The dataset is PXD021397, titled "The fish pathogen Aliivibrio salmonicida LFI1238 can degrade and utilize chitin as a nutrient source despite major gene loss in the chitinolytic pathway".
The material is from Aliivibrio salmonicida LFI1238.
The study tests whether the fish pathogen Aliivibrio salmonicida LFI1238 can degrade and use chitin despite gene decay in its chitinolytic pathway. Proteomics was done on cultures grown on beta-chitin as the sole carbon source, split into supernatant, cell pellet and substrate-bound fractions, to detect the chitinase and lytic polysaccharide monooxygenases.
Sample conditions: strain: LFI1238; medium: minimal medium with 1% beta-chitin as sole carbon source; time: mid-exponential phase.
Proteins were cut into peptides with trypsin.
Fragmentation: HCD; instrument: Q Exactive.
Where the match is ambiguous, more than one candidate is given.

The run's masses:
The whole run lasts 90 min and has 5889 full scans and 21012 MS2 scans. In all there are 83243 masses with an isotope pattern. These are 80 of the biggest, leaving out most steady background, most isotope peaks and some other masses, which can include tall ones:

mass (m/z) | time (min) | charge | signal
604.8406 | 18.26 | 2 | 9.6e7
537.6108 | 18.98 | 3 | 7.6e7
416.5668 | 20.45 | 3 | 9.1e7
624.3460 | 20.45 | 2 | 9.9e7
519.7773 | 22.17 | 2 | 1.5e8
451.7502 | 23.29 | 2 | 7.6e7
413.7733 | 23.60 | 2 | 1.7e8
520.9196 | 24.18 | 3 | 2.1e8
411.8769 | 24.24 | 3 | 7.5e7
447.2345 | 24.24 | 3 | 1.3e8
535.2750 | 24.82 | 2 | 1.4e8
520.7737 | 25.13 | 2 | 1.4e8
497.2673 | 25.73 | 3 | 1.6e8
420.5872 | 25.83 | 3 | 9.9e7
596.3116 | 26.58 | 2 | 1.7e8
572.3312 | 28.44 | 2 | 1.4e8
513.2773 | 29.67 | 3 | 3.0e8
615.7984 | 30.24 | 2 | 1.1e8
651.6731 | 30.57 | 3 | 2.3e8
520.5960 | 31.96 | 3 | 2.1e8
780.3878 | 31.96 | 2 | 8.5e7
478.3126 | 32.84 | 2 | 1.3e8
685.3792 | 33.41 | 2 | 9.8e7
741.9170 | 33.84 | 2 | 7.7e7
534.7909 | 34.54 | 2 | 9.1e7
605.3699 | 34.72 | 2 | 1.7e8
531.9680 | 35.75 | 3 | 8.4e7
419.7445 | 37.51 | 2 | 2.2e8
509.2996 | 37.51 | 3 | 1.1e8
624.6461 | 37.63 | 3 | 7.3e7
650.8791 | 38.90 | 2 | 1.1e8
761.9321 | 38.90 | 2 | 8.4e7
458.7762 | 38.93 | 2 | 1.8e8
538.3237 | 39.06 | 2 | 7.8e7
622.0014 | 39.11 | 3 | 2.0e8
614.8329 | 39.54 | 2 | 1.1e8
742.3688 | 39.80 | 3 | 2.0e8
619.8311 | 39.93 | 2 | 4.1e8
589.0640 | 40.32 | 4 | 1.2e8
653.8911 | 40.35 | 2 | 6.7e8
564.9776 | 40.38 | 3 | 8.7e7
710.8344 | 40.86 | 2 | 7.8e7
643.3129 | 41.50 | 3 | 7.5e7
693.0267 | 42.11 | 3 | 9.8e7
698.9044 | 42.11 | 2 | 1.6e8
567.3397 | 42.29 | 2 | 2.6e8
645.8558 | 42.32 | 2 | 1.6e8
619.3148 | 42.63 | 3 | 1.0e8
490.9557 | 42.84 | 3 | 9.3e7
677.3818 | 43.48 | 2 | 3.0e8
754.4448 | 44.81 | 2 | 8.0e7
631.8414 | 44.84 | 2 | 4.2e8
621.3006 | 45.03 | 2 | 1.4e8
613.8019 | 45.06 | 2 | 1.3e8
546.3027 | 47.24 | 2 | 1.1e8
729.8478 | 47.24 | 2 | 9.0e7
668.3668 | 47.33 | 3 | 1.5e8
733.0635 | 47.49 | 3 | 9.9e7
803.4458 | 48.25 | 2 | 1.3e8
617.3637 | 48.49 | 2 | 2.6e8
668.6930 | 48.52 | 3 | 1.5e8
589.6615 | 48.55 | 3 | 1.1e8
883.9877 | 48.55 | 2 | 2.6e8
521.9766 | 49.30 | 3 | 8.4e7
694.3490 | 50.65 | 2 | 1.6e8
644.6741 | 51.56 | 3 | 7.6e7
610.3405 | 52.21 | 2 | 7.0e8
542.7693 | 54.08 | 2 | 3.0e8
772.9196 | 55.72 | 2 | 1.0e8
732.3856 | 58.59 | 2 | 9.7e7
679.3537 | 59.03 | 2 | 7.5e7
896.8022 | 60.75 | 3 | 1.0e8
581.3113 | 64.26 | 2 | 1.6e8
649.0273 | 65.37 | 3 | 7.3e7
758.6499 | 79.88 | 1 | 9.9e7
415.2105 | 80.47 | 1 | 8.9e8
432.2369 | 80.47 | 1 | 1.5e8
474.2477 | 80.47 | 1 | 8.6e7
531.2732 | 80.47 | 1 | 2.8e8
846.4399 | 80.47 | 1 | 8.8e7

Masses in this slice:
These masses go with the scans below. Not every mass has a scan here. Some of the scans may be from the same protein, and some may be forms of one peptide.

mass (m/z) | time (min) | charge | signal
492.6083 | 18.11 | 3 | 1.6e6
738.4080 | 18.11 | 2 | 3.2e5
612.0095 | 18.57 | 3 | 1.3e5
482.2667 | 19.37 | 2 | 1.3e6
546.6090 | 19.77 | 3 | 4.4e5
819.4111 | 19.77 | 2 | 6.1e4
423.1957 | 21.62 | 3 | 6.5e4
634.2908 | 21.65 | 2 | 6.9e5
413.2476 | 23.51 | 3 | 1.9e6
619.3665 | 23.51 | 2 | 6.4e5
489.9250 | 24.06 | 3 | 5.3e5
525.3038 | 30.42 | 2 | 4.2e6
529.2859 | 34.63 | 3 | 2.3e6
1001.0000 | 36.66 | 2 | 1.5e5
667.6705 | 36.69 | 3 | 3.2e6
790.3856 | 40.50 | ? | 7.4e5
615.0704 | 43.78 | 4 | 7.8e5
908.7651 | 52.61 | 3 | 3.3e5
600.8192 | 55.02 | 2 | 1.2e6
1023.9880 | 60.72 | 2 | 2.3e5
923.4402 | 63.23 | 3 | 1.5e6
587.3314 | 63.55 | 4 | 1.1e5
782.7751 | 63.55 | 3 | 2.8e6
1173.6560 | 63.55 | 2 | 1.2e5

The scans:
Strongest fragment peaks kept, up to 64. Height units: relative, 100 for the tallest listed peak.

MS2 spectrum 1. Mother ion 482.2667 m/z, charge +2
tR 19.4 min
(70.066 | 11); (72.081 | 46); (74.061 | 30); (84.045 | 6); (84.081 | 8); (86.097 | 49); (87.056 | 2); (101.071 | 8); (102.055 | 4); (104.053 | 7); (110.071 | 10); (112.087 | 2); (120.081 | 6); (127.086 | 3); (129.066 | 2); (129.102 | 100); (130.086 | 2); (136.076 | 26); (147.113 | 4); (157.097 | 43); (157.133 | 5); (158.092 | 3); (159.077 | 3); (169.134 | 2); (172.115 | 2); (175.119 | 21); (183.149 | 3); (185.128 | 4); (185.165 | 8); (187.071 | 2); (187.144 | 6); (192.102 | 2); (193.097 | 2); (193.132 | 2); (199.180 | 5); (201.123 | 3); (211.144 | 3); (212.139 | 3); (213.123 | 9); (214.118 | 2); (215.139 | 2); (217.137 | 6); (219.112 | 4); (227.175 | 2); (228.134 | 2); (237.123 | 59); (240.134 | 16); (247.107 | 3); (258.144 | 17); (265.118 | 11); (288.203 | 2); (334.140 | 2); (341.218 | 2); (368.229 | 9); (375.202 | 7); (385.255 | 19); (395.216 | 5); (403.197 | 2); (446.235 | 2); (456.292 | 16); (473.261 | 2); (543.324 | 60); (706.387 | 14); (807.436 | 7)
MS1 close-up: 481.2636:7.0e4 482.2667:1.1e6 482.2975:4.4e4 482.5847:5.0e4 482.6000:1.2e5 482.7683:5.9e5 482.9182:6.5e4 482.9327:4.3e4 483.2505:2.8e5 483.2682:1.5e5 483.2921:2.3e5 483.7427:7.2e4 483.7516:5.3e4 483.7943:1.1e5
Peak identities: 175.119 y1, 288.203 y2, 385.255 y3, 456.292 y4, 543.324 y5, 706.387 y6, 807.436 y7, 157.097 b2, 258.144 b3, 158.092 y1-NH3, 368.229 y3-NH3, 395.216 y7-H2O 2+, 240.134 b3-H2O, 403.197 b4-H2O, 129.102 a2, 473.261 parent-H2O 2+, 159.077 int(SA), 183.149 int(PL-CO), 201.123 int(VT), 211.144 int(PL), 237.123 int(TY-CO), 247.107 int(TY-H2O), 265.118 int(TY), 70.066 Imm-P, 72.081 Imm-V, 74.061 Imm-T, 86.097 Imm-L/I, 112.087 Imm-R-NH3, 136.076 Imm-Y
Best hit: GVTYSAPLR - 99%
Protein: DNA-directed RNA polymerase subunit beta (rpoB, B6ENR3)

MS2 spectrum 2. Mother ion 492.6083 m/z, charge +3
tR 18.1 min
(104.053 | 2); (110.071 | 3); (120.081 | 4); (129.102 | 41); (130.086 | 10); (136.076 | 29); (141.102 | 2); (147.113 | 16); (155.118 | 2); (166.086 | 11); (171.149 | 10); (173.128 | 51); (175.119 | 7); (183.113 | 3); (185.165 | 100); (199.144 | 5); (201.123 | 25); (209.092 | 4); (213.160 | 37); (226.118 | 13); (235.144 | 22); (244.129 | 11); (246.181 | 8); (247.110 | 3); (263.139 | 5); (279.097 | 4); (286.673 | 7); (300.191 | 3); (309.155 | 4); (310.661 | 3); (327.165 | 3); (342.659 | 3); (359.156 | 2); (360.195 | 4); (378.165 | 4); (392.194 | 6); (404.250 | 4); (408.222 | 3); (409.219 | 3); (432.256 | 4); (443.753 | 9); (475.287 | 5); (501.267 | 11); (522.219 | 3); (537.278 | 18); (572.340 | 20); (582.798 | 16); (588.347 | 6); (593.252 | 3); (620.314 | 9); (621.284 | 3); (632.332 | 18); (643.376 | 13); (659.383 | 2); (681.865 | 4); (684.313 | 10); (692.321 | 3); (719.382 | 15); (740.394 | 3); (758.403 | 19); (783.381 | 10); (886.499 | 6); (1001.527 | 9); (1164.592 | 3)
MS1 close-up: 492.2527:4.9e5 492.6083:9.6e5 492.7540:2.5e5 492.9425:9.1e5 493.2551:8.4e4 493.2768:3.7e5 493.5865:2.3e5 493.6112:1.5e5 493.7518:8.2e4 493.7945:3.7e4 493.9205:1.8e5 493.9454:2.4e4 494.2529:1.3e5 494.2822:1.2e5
Peak identities: 147.113 y1, 246.181 y2, 404.250 y4, 572.340 y6, 286.673 y6 2+, 643.376 y7, 758.403 y8, 886.499 y9, 443.753 y9 2+, 1164.592 y11, 582.798 y11 2+, 632.332 y12 2+, 681.865 y13 2+, 213.160 b2, 475.287 b4, 1001.527 b9, 501.267 b9 2+, 129.102 y1-H2O, 130.086 y1-NH3, 740.394 y8-H2O, 408.222 b7-H2O 2+, 185.165 a2, 171.149 int(VV-CO), 199.144 int(VV), 226.118 int(PAG), 235.144 int(VY-CO), 244.129 int(DK), 263.139 int(VY), 279.097 int(YD), 327.165 int(PAGT), 359.156 int(DKD), 378.165 int(VYD), 522.219 int(YDKD), 136.076 Imm-Y
Best hit: LVVYDKDAPAGTVK - 99%
Protein: DNA-directed RNA polymerase subunit beta (rpoB, B6ENR3)
Probably mixed in: TVVM(+15.99)GASFR/2 at m/z 492.25, with 175.119 y1, 201.123 b2, 300.191 b3, 409.219 y3, 537.278 y5, 684.313 y6, 783.381 y7

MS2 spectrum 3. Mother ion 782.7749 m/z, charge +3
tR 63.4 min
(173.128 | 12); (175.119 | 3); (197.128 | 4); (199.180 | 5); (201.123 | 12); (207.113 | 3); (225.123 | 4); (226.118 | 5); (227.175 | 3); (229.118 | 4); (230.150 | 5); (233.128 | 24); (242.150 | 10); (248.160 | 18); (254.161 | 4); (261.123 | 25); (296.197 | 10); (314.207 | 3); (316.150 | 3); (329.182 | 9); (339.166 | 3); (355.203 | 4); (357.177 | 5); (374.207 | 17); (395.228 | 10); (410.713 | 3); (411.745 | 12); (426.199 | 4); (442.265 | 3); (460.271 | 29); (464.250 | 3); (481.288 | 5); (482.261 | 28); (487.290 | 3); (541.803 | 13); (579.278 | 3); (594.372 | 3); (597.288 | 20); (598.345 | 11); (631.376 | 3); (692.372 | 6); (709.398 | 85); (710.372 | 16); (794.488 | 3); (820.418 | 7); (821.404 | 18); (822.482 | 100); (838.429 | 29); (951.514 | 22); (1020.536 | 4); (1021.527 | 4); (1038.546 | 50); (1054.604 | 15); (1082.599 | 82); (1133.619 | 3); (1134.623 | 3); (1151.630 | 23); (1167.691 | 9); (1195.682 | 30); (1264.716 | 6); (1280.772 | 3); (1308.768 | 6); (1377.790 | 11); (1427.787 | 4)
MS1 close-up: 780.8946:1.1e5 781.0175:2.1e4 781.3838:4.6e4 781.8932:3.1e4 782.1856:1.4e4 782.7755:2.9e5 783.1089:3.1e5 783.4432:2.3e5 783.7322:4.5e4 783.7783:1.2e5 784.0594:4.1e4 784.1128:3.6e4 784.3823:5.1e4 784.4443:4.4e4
Peak identities: 248.160 y2, 395.228 y3, 482.261 y4, 597.288 y5, 710.372 y6, 838.429 y7, 951.514 y8, 1038.546 y9, 1151.630 y10, 1264.716 y11, 1427.787 y12, 254.161 b2, 481.288 b4, 594.372 b5, 709.398 b6, 355.203 b6 2+, 822.482 b7, 411.745 b7 2+, 460.271 b8 2+, 1082.599 b9, 541.803 b9 2+, 1195.682 b10, 598.345 b10 2+, 1308.768 b11, 230.150 y2-H2O, 464.250 y4-H2O, 579.278 y5-H2O, 820.418 y7-H2O, 821.404 y7-NH3, 410.713 y7-H2O 2+, 1020.536 y9-H2O, 1021.527 y9-NH3, 1133.619 y10-H2O, 692.372 b6-NH3, 1377.790 b12-H2O, 794.488 a7, 1054.604 a9, 1167.691 a10, 1280.772 a11, 173.128 int(LS-CO), 199.180 int(LL-CO), 201.123 int(LS), 226.118 int(PQ), 227.175 int(LL), 229.118 int(LD), 233.128 int(PY-CO), 242.150 int(IQ), 261.123 int(PY), 296.197 int(LLS-H2O), 314.207 int(LLS), 316.150 int(LDS), 329.182 int(SIQ), 357.177 int(QLD), 374.207 int(IPY), 442.265 int(LSIQ), 487.290 int(IPYL), 1134.623 y10-H2O 13C
Best hit: RPQVLDIPYLLSIQLDSFTK - 99%
Protein: DNA-directed RNA polymerase subunit beta (rpoB, B6ENR3)

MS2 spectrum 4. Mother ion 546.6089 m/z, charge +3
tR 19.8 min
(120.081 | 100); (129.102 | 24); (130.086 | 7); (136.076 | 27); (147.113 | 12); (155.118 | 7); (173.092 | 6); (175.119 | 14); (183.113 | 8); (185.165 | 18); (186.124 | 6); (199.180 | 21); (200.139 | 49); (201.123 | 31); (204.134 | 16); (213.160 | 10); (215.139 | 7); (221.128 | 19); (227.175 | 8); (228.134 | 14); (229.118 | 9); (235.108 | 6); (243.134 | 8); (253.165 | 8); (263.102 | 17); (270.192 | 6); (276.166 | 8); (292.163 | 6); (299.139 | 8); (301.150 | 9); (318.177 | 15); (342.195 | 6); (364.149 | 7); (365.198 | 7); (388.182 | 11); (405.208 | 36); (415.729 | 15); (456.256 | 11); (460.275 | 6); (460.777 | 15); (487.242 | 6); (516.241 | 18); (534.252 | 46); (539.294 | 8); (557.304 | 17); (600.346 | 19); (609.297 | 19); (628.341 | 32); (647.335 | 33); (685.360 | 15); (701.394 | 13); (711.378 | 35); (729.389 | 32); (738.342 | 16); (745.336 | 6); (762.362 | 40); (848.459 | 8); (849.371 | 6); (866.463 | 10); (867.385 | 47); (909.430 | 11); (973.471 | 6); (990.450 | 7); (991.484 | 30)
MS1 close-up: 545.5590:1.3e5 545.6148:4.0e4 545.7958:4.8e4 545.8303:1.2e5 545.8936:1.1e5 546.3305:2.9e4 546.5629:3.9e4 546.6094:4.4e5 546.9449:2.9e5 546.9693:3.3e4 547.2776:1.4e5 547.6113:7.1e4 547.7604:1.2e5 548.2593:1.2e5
Peak identities: 147.113 y1, 204.134 y2, 318.177 y3, 405.208 y4, 534.252 y5, 647.335 y6, 762.362 y7, 909.430 y8, 270.192 b2, 456.256 b4, 557.304 b5, 628.341 b6, 729.389 b7, 365.198 b7 2+, 991.484 b9, 129.102 y1-H2O, 130.086 y1-NH3, 186.124 y2-H2O, 301.150 y3-NH3, 388.182 y4-NH3, 516.241 y5-H2O, 745.336 y7-NH3, 253.165 b2-NH3, 539.294 b5-H2O, 711.378 b7-H2O, 973.471 b9-H2O, 487.242 b9-H2O 2+, 600.346 a6, 701.394 a7, 173.092 int(TA), 201.123 int(DI-CO), 215.139 int(IE-CO), 229.118 int(DI), 235.108 int(FD-CO), 243.134 int(IE), 263.102 int(FD), 364.149 int(TFD), 120.081 Imm-F
Best hit: LRGETATFDIESNGK - 99%
Protein: DNA-directed RNA polymerase subunit beta (rpoB, B6ENR3)

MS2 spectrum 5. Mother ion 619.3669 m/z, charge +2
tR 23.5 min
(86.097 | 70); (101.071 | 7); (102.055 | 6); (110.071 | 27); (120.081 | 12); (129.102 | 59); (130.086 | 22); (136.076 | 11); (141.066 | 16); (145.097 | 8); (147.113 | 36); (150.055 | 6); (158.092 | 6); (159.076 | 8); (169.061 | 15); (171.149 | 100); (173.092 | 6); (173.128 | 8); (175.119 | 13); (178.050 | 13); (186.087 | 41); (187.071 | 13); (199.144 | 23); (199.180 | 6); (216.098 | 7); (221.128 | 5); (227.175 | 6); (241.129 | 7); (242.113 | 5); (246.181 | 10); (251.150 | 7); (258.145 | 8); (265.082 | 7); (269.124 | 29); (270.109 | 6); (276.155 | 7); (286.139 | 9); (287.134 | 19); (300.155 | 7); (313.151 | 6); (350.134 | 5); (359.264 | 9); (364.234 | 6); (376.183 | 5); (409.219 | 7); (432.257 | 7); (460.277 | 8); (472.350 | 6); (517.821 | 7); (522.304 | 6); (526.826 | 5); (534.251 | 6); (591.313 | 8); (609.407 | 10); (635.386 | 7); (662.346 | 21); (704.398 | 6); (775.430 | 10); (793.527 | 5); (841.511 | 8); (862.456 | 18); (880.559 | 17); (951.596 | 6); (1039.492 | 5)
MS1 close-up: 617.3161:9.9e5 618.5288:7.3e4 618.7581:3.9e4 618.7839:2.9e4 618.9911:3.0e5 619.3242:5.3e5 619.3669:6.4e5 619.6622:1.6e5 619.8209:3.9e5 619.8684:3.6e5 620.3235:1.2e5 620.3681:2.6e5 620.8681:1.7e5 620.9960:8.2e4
Peak identities: 147.113 y1, 246.181 y2, 359.264 y3, 472.350 y4, 609.407 y5, 793.527 y7, 880.559 y8, 951.596 y9, 526.826 y10 2+, 186.087 b2, 287.134 b3, 129.102 y1-H2O, 130.086 y1-NH3, 517.821 y10-H2O 2+, 169.061 b2-NH3, 269.124 b3-H2O, 270.109 b3-NH3, 158.092 a2, 141.066 int(AS-H2O), 145.097 int(TA-CO), 159.076 int(AS), 173.092 int(TA), 199.180 int(IL-CO), 216.098 int(NT), 227.175 int(IL), 251.150 int(LH), 364.234 int(LHI), 409.219 int(SALH), 86.097 Imm-L/I, 110.071 Imm-H
Best hit: ANTASALHILVK - 99%
Protein: peptidylprolyl isomerase (ppiC, B6ERC1)

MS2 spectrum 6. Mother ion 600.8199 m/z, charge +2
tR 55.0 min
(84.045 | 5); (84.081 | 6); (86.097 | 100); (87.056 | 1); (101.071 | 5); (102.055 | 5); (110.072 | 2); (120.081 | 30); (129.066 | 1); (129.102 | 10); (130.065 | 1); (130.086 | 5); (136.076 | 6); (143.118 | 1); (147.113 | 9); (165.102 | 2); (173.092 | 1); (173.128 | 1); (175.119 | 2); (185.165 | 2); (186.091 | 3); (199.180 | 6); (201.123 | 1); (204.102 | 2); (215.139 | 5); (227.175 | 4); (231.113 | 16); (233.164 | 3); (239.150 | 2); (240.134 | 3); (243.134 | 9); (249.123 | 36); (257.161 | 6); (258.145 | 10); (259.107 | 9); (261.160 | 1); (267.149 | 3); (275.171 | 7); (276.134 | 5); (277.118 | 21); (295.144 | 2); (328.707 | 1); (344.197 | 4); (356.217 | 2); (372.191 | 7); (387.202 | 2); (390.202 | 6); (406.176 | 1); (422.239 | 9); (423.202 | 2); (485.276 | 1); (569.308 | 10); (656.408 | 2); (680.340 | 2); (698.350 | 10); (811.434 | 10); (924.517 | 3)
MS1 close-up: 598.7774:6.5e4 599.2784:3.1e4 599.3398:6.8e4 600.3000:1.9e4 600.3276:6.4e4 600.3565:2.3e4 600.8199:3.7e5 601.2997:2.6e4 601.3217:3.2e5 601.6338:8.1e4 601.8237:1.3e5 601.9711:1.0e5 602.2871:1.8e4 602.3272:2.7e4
Peak identities: 147.113 y1, 275.171 y2, 422.239 y3, 569.308 y4, 698.350 y5, 811.434 y6, 924.517 y7, 277.118 b2, 390.202 b3, 129.102 y1-H2O, 130.086 y1-NH3, 257.161 y2-H2O, 258.145 y2-NH3, 680.340 y5-H2O, 259.107 b2-H2O, 372.191 b3-H2O, 485.276 b4-H2O, 102.055 a1, 249.123 a2, 199.180 int(IL-CO), 215.139 int(LE-CO), 227.175 int(IL), 233.164 int(FI-CO), 243.134 int(LE), 261.160 int(FI), 267.149 int(FF-CO), 276.134 int(FQ), 295.144 int(FF), 356.217 int(ILE), 423.202 int(FFQ), 84.045 Imm-E-H2O, 84.081 Imm-K-NH3, 86.097 Imm-L/I, 101.071 Imm-Q, 120.081 Imm-F
Best hit: EFILEFFQK - 99%
Protein: Ribonuclease R (rnr, B6EMP8)

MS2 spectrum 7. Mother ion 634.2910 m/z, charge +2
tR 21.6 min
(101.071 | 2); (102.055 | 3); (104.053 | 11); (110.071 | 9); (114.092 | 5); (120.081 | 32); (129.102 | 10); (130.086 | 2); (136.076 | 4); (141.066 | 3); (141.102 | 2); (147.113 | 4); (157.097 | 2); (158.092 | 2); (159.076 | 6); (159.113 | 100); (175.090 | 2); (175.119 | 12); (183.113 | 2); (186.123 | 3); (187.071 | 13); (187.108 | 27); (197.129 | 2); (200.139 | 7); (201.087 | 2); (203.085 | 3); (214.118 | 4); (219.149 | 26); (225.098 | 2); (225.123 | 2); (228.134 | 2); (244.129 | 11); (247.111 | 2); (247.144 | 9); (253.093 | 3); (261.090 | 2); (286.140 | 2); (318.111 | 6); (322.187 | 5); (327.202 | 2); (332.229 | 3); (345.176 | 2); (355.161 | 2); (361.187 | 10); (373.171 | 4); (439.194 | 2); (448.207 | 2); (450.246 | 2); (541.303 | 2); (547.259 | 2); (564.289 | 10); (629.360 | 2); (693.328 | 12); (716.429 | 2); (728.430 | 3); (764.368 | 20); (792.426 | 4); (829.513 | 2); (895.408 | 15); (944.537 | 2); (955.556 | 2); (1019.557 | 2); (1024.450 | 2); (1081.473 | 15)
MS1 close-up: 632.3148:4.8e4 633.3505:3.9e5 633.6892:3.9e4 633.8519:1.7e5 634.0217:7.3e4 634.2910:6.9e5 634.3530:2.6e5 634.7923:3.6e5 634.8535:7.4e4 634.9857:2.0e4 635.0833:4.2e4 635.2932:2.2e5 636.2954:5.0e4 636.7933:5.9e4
Peak identities: 175.119 y1, 322.187 y2, 450.246 y3, 564.289 y4, 693.328 y5, 764.368 y6, 895.408 y7, 448.207 y7 2+, 1024.450 y8, 1081.473 y9, 187.108 b2, 244.129 b3, 373.171 b4, 158.092 y1-NH3, 547.259 y4-NH3, 355.161 b4-H2O, 159.113 a2, 345.176 a4, 129.102 int(VG-CO), 157.097 int(VG), 159.076 int(GE-CO), 175.090 int(MA-CO), 187.071 int(GE), 201.087 int(AE), 203.085 int(MA), 261.090 int(EM), 286.140 int(VGE), 318.111 int(GEM), 101.071 Imm-Q, 102.055 Imm-E, 104.053 Imm-M, 120.081 Imm-F
Best hit: SVGEMAENQFR - 99%
Protein: DNA-directed RNA polymerase subunit beta (rpoB, B6ENR3)
Probably mixed in: FVNIVM(+15.99)VDGKK/2 at m/z 633.35, with 147.113 y1, 247.144 b2, 332.229 y3, 361.187 b3, 792.426 y7, 1019.557 y9

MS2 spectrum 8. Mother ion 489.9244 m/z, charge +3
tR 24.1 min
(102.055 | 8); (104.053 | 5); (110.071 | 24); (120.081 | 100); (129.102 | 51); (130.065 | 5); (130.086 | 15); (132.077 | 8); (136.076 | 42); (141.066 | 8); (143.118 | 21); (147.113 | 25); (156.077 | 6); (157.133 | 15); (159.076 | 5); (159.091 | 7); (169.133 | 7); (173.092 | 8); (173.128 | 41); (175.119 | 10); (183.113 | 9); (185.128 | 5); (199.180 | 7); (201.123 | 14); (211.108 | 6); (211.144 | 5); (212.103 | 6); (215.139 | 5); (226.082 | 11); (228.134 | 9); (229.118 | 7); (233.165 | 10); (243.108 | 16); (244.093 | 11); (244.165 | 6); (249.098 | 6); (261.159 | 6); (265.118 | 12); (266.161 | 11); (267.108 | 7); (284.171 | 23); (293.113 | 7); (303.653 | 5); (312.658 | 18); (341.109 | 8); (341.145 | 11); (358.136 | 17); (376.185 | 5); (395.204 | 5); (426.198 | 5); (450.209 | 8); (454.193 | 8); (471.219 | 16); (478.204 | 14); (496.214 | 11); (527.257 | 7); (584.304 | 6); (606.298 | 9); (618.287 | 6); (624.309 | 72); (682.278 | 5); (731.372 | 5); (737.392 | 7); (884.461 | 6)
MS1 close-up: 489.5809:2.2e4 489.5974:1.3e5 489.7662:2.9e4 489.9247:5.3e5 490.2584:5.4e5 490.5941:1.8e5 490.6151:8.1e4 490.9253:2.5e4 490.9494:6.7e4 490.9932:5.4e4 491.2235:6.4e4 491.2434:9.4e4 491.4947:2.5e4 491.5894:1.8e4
Peak identities: 147.113 y1, 284.171 y2, 527.257 y4, 624.309 y5, 312.658 y5 2+, 737.392 y6, 884.461 y7, 228.134 b2, 471.219 b4, 584.304 b5, 731.372 b6, 129.102 y1-H2O, 130.086 y1-NH3, 266.161 y2-H2O, 395.204 y3-H2O, 606.298 y5-H2O, 303.653 y5-H2O 2+, 211.108 b2-NH3, 454.193 b4-NH3, 201.123 int(DI-CO), 211.144 int(IP), 212.103 int(PN), 229.118 int(DI), 233.165 int(IF-CO), 243.108 int(NQ), 244.093 int(QD), 249.098 int(EH-H2O), 261.159 int(IF), 267.108 int(EH), 341.145 int(PNE), 358.136 int(NQD), 376.185 int(DIF), 478.204 int(PNEH), 102.055 Imm-E, 110.071 Imm-H, 120.081 Imm-F
Best hit: INQDIFIPNEHK - 99%
Protein: Ribonuclease R (rnr, B6EMP8)

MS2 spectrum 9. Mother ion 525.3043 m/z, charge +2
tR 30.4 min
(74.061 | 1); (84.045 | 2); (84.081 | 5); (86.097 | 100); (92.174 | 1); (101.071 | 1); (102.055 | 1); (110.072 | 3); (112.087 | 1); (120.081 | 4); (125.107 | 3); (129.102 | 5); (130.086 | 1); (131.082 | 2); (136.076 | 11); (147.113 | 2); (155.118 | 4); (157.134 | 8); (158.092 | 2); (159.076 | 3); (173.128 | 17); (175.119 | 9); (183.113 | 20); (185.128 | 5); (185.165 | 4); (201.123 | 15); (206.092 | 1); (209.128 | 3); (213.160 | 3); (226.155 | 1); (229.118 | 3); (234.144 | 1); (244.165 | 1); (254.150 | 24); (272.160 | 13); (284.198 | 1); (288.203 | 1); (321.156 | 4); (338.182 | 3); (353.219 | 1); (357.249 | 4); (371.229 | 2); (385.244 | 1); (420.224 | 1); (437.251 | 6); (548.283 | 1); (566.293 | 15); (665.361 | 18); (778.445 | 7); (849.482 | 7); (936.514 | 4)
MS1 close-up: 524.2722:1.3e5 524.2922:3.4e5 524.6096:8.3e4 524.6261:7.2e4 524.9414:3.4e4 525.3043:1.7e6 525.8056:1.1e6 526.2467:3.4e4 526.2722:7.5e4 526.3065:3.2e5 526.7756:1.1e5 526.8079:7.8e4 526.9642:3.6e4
Peak identities: 175.119 y1, 338.182 y2, 437.251 y3, 566.293 y4, 665.361 y5, 778.445 y6, 849.482 y7, 936.514 y8, 201.123 b2, 272.160 b3, 385.244 b4, 158.092 y1-NH3, 321.156 y2-NH3, 420.224 y3-NH3, 548.283 y4-H2O, 183.113 b2-H2O, 254.150 b3-H2O, 173.128 a2, 244.165 a3, 357.249 a4, 131.082 int(SA-CO), 157.134 int(AL-CO), 159.076 int(SA), 185.128 int(AL), 185.165 int(LV-CO), 213.160 int(LV), 229.118 int(VE), 284.198 int(ALV), 371.229 int(SALV), 84.045 Imm-E-H2O, 86.097 Imm-L/I, 102.055 Imm-E, 112.087 Imm-R-NH3, 136.076 Imm-Y
Best hit: LSALVEVYR - 99%
Protein: DNA-directed RNA polymerase subunit beta (rpoB, B6ENR3)

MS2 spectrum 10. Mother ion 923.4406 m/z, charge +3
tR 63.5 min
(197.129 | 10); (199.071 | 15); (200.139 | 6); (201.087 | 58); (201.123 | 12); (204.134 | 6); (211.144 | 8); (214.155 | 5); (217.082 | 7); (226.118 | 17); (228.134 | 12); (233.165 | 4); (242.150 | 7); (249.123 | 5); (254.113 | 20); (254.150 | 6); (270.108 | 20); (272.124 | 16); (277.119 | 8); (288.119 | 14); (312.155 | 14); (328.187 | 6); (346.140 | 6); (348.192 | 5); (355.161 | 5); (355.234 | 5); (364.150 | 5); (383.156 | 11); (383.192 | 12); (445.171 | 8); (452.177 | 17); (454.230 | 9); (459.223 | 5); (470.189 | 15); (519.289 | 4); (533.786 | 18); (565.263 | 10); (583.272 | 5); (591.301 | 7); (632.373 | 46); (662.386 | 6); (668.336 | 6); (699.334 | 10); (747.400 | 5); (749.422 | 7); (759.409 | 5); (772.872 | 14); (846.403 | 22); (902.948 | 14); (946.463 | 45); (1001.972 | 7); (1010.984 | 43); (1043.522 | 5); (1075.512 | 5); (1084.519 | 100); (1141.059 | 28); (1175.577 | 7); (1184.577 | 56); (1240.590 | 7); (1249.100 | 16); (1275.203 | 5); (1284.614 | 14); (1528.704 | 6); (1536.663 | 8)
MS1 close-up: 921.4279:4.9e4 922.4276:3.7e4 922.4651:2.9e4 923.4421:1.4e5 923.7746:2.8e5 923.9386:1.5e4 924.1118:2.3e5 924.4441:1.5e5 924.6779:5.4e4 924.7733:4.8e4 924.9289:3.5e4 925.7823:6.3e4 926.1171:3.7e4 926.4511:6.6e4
Peak identities: 519.289 y5, 632.373 y6, 747.400 y7, 533.786 y9 2+, 591.301 y10 2+, 699.334 y12 2+, 772.872 y13 2+, 846.403 y14 2+, 902.948 y15 2+, 946.463 y16 2+, 1010.984 y17 2+, 1084.519 y18 2+, 1141.059 y19 2+, 1184.577 y20 2+, 1249.100 y21 2+, 1284.614 y22 2+, 201.087 b2, 272.124 b3, 1001.972 y17-H2O 2+, 1075.512 y18-H2O 2+, 1175.577 y20-H2O 2+, 1240.590 y21-NH3 2+, 254.113 b3-H2O, 383.156 b4-H2O, 470.189 b5-H2O, 583.272 b6-H2O, 199.071 int(ES-H2O), 201.123 int(SL), 217.082 int(ES), 249.123 int(FE-CO), 270.108 int(AES-H2O), 277.119 int(FE), 288.119 int(AES), 346.140 int(FES-H2O), 348.192 int(SLF), 364.150 int(FES)
Best hit: EAAESLFESLFFSEDRYDLSTVGR - 99%
Protein: DNA-directed RNA polymerase subunit beta (rpoB, B6ENR3)

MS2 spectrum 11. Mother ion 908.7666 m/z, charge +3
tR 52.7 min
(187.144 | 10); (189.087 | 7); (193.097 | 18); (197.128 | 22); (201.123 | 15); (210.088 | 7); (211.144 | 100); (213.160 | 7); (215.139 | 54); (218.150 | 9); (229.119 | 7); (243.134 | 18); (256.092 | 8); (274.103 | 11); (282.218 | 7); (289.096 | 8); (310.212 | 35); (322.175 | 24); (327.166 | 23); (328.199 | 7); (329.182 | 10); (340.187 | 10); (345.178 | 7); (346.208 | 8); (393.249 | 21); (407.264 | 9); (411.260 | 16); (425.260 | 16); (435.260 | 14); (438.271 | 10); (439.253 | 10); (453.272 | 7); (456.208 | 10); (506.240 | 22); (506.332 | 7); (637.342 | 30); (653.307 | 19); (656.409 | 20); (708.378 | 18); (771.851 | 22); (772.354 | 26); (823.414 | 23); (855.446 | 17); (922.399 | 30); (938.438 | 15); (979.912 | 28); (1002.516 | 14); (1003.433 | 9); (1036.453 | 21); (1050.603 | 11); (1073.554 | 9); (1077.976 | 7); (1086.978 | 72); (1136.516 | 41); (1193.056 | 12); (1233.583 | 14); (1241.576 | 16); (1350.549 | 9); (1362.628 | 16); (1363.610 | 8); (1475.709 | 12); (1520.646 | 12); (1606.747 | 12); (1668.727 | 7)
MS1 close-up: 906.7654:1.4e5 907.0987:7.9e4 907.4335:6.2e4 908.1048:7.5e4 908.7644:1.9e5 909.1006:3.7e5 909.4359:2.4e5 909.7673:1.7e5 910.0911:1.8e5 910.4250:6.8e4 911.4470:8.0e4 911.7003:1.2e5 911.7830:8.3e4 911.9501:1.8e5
Peak identities: 218.150 y2, 346.208 y3, 506.240 y4, 653.307 y5, 823.414 y7, 938.438 y8, 771.851 y13 2+, 922.399 y16 2+, 979.912 y17 2+, 1036.453 y18 2+, 1086.978 y19 2+, 1136.516 y20 2+, 1193.056 y21 2+, 1241.576 y22 2+, 243.134 b2, 340.187 b3, 453.272 b4, 201.123 y2-NH3, 328.199 y3-H2O, 329.182 y3-NH3, 1077.976 y19-H2O 2+, 322.175 b3-H2O, 435.260 b4-H2O, 215.139 a2, 211.144 int(LP), 213.160 int(LV), 229.119 int(ID), 289.096 int(C(+57.02)Q), 310.212 int(PLV), 411.260 int(PLVT), 772.354 y13 2+ 13C
Best hit: ELPLVTIDGEDARDFDDAVFC(+57.02)QAK - 99%
Protein: Ribonuclease R (rnr, B6EMP8)
Probably mixed in: ESGVTSETTDIMLEC(+57.02)AFFAPDHIR/3 at m/z 909.42, with 274.103 b3, 425.260 y3, 637.342 y5, 708.378 y6, 855.446 y7, 1002.516 y8, 1073.554 y9, 1233.583 y10, 1362.628 y11, 1475.709 y12, 1606.747 y13

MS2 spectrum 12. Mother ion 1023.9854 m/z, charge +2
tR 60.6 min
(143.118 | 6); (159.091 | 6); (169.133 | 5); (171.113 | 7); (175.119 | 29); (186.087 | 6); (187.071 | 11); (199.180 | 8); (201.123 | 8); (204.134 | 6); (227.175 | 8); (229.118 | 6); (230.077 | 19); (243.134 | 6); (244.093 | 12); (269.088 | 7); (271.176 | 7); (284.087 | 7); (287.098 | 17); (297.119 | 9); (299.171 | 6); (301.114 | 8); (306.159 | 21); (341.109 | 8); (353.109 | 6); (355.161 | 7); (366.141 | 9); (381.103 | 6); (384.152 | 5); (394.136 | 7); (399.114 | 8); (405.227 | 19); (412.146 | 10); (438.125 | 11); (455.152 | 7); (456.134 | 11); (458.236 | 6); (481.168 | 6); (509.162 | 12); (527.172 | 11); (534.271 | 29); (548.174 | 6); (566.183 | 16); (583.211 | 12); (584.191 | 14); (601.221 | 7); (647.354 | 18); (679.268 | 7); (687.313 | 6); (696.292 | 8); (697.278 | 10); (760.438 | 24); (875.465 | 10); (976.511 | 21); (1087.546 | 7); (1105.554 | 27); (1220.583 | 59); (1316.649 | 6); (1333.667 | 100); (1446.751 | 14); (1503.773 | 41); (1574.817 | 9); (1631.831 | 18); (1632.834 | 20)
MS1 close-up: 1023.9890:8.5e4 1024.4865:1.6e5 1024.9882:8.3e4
Peak identities: 175.119 y1, 306.159 y2, 405.227 y3, 534.271 y4, 647.354 y5, 760.438 y6, 875.465 y7, 976.511 y8, 1105.554 y9, 1220.583 y10, 1333.667 y11, 1446.751 y12, 1503.773 y13, 1574.817 y14, 1631.831 y15, 230.077 b2, 287.098 b3, 601.221 b7, 1087.546 y9-H2O, 1316.649 y11-NH3, 269.088 b3-H2O, 399.114 b4-NH3, 455.152 b5-H2O, 456.134 b5-NH3, 527.172 b6-NH3, 583.211 b7-H2O, 584.191 b7-NH3, 696.292 b8-H2O, 697.278 b8-NH3, 143.118 int(GI-CO), 171.113 int(GI), 186.087 int(GAG), 187.071 int(GE), 199.180 int(IL-CO), 201.123 int(LD-CO), 227.175 int(IL), 229.118 int(LD), 243.134 int(IE), 244.093 int(GEG), 299.171 int(GAGI), 301.114 int(NGE), 1632.834 y15 13C
Best hit: DNGEGAGILDETDIIEVMR - 98%
Protein: DNA-directed RNA polymerase subunit beta (rpoB, B6ENR3)

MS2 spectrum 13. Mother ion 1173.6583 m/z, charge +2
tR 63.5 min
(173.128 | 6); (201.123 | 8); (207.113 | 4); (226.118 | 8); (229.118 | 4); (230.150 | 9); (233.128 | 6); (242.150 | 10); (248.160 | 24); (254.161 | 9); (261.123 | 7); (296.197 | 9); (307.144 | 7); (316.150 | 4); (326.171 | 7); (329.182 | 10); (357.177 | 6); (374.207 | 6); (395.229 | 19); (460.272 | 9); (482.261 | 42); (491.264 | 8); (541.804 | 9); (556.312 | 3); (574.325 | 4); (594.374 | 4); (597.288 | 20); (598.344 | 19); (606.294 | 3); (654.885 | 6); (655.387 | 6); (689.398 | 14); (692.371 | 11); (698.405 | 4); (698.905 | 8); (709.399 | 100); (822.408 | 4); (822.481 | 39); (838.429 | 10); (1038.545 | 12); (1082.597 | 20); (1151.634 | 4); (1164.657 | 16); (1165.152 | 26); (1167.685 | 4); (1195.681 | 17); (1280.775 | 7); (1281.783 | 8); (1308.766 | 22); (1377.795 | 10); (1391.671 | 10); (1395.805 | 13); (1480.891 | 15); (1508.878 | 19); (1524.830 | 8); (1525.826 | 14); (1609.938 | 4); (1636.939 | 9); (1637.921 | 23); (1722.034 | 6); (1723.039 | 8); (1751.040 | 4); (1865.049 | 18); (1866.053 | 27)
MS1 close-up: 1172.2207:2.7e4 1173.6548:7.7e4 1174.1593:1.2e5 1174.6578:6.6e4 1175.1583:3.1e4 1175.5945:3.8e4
Same neutral mass as scan 3, at another charge and at about the same time. The peaks in common include that scan's b11, y2, y3, y4, y5, y7, y9 and y10.
Peak identities: 248.160 y2, 395.229 y3, 482.261 y4, 597.288 y5, 838.429 y7, 1038.545 y9, 1151.634 y10, 1524.830 y13, 1637.921 y14, 254.161 b2, 594.374 b5, 709.399 b6, 822.481 b7, 1082.597 b9, 1195.681 b10, 598.344 b10 2+, 1308.766 b11, 654.885 b11 2+, 1395.805 b12, 698.405 b12 2+, 1508.878 b13, 1636.939 b14, 1865.049 b16, 230.150 y2-H2O, 692.371 b6-NH3, 1377.795 b12-H2O, 689.398 b12-H2O 2+, 1167.685 a10, 1280.775 a11, 1480.891 a13, 1164.657 parent-H2O 2+, 1165.152 parent-NH3 2+, 173.128 int(LS-CO), 201.123 int(LS), 226.118 int(PQ), 229.118 int(LD), 233.128 int(PY-CO), 242.150 int(IQ), 261.123 int(PY), 316.150 int(LDS), 326.171 int(DIP), 329.182 int(SIQ), 357.177 int(QLD), 374.207 int(IPY), 574.325 int(PYLLS), 655.387 b11 2+ 13C, 1281.783 a11 13C, 1525.826 y13 13C, 1866.053 b16 13C
Best hit: RPQVLDIPYLLSIQLDSFTK - 99%
Protein: DNA-directed RNA polymerase subunit beta (rpoB, B6ENR3)

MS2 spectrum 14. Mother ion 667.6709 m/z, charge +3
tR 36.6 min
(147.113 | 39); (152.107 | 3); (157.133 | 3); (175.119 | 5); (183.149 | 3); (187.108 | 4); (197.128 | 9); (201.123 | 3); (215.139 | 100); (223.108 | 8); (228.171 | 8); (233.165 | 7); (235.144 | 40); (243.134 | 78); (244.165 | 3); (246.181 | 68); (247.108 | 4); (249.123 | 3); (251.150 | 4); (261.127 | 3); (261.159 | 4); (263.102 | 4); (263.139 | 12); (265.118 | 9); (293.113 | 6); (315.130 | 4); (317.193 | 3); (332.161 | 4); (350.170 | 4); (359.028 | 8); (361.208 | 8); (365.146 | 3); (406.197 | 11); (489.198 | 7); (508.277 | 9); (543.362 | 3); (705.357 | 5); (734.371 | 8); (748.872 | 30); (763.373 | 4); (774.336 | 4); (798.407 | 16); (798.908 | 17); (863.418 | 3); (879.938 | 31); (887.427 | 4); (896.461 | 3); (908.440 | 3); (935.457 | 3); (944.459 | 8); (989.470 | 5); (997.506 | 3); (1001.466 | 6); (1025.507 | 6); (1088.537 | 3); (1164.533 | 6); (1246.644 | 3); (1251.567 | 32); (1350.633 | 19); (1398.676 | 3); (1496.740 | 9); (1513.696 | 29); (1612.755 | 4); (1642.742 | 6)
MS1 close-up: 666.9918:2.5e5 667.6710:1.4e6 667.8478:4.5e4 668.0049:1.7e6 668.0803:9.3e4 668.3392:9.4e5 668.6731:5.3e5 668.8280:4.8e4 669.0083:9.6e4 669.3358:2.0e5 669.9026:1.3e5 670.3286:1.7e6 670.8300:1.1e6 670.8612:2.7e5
Peak identities: 147.113 y1, 246.181 y2, 361.208 y3, 508.277 y4, 734.371 y6, 863.418 y7, 1246.644 y10, 705.357 y11 2+, 1496.740 y12, 748.872 y12 2+, 798.407 y13 2+, 879.938 y14 2+, 944.459 y15 2+, 243.134 b2, 406.197 b3, 228.171 y2-H2O, 935.457 y15-H2O 2+, 215.139 a2, 187.108 int(VS), 235.144 int(YV-CO), 263.102 int(FD), 263.139 int(YV), 265.118 int(EY-CO), 293.113 int(EY), 332.161 int(YVS-H2O), 350.170 int(YVS), 365.146 int(SYN), 489.198 int(PEFD), 798.908 y13 2+ 13C
Best hit: LEYVSYNLREPEFDVK - 99%
Protein: DNA-directed RNA polymerase subunit beta (rpoB, B6ENR3)

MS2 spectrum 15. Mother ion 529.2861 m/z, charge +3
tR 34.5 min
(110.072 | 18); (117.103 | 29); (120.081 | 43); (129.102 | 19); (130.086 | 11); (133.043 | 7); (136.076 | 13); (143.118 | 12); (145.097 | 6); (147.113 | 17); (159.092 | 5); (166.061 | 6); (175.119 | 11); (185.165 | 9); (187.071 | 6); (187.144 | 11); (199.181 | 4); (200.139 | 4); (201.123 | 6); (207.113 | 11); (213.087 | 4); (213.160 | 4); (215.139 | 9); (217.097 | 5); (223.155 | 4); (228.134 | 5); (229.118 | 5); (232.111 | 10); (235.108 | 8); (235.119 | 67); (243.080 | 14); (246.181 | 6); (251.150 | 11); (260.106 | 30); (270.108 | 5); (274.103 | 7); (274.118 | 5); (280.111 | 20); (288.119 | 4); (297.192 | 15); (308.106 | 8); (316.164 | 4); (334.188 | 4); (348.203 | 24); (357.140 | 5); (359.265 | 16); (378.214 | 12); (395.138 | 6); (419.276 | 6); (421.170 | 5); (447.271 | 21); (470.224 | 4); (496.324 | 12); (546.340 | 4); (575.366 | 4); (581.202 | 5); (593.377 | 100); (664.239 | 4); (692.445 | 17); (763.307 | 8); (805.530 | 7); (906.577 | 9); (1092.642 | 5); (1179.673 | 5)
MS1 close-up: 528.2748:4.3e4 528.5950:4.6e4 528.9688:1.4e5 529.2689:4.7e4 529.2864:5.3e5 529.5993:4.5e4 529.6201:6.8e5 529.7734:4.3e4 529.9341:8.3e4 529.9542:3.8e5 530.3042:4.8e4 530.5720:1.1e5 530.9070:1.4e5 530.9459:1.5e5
Peak identities: 147.113 y1, 246.181 y2, 359.265 y3, 496.324 y4, 593.377 y5, 297.192 y5 2+, 692.445 y6, 805.530 y7, 906.577 y8, 1092.642 y10, 1179.673 y11, 260.106 b2, 129.102 y1-H2O, 130.086 y1-NH3, 763.307 b7-H2O, 232.111 a2, 185.165 int(LV-CO), 187.071 int(GE), 187.144 int(TL-CO), 207.113 int(FS-CO), 213.160 int(LV), 215.139 int(TL), 217.097 int(FS-H2O), 223.155 int(HL-CO), 235.108 int(FS), 235.119 int(PH), 251.150 int(HL), 270.108 int(GET-H2O), 274.103 int(SGE), 280.111 int(C(+57.02)F-CO), 288.119 int(GET), 308.106 int(C(+57.02)F), 334.188 int(VPH), 348.203 int(PHL), 395.138 int(C(+57.02)FS), 421.170 int(FSGE), 447.271 int(LVPH), 110.072 Imm-H, 120.081 Imm-F, 133.043 Imm-C(cam)
Best hit: VC(+57.02)FSGETLVPHLVK - 99%
Protein: peptidylprolyl isomerase (ppiC, B6ERC1)

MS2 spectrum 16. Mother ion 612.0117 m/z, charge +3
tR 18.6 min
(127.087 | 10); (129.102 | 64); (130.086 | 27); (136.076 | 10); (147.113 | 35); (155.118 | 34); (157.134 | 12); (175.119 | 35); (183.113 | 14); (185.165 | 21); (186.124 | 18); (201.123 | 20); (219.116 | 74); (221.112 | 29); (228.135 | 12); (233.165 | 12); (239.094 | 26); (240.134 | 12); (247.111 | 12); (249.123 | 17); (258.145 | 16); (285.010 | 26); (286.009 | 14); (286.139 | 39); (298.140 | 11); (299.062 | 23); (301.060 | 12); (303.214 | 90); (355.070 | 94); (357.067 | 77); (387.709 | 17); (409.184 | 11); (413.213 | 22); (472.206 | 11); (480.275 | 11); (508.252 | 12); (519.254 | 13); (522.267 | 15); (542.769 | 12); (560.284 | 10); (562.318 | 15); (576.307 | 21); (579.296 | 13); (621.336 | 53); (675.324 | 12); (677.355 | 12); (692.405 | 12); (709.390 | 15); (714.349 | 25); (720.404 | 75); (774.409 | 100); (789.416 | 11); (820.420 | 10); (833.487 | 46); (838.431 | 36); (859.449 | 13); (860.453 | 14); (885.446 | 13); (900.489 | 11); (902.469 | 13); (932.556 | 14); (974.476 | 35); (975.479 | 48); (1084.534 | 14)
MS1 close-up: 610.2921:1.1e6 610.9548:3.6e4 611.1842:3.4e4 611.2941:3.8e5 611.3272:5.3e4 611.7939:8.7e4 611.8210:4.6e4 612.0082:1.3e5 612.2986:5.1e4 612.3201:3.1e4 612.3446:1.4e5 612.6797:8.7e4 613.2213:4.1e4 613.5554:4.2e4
Peak identities: 175.119 y1, 303.214 y2, 576.307 y5, 677.355 y6, 774.409 y7, 387.709 y7 2+, 902.469 y8, 522.267 b5, 621.336 b6, 720.404 b7, 833.487 b8, 932.556 b9, 885.446 y8-NH3, 185.165 a2, 692.405 a7, 409.184 int(HGDV), 472.206 int(PTGTD)
Best hit: VIHGDVVLVQPTGTDKR - 99%
Protein: Ribonuclease R (rnr, B6EMP8)

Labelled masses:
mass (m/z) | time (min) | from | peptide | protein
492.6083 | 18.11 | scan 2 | LVVYDKDAPAGTVK | rpoB
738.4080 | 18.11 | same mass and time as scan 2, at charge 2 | LVVYDKDAPAGTVK | rpoB
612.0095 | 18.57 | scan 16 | VIHGDVVLVQPTGTDKR | rnr
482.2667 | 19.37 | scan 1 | GVTYSAPLR | rpoB
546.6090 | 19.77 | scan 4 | LRGETATFDIESNGK | rpoB
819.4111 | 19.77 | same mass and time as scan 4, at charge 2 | LRGETATFDIESNGK | rpoB
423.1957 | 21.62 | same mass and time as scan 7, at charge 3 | SVGEMAENQFR | rpoB
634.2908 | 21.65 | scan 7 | SVGEMAENQFR | rpoB
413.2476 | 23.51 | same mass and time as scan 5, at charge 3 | ANTASALHILVK | ppiC
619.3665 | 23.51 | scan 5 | ANTASALHILVK | ppiC
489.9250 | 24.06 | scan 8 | INQDIFIPNEHK | rnr
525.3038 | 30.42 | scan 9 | LSALVEVYR | rpoB
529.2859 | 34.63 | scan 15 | VC(+57.02)FSGETLVPHLVK | ppiC
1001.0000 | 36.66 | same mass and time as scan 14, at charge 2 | LEYVSYNLREPEFDVK | rpoB
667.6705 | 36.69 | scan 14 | LEYVSYNLREPEFDVK | rpoB
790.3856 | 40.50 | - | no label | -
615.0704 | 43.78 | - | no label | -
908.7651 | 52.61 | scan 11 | ELPLVTIDGEDARDFDDAVFC(+57.02)QAK | rnr
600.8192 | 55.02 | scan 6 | EFILEFFQK | rnr
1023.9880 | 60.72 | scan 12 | DNGEGAGILDETDIIEVMR | rpoB
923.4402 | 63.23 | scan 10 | EAAESLFESLFFSEDRYDLSTVGR | rpoB
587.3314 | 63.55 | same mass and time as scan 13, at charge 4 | RPQVLDIPYLLSIQLDSFTK | rpoB
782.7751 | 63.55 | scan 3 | RPQVLDIPYLLSIQLDSFTK | rpoB
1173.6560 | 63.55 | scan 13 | RPQVLDIPYLLSIQLDSFTK | rpoB

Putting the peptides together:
- Scans 1, 2, 3, 4, 7, 9, 10, 12, 13 and 14: 9 peptides of DNA-directed RNA polymerase subunit beta (rpoB, B6ENR3). These scans cover residues 18-37, 68-83, 89-97, 102-115, 246-260, 360-368, 379-402, 412-430 and 455-465 of its 1342 residues.
- Scans 5 and 15: 2 peptides of peptidylprolyl isomerase (ppiC, B6ERC1). These scans cover residues 2-13 and 65-78 of its 92 residues.
- Scans 6, 8, 11 and 16: 4 peptides of Ribonuclease R (rnr, B6EMP8). These scans cover residues 26-34, 125-141, 179-190 and 272-295 of its 833 residues.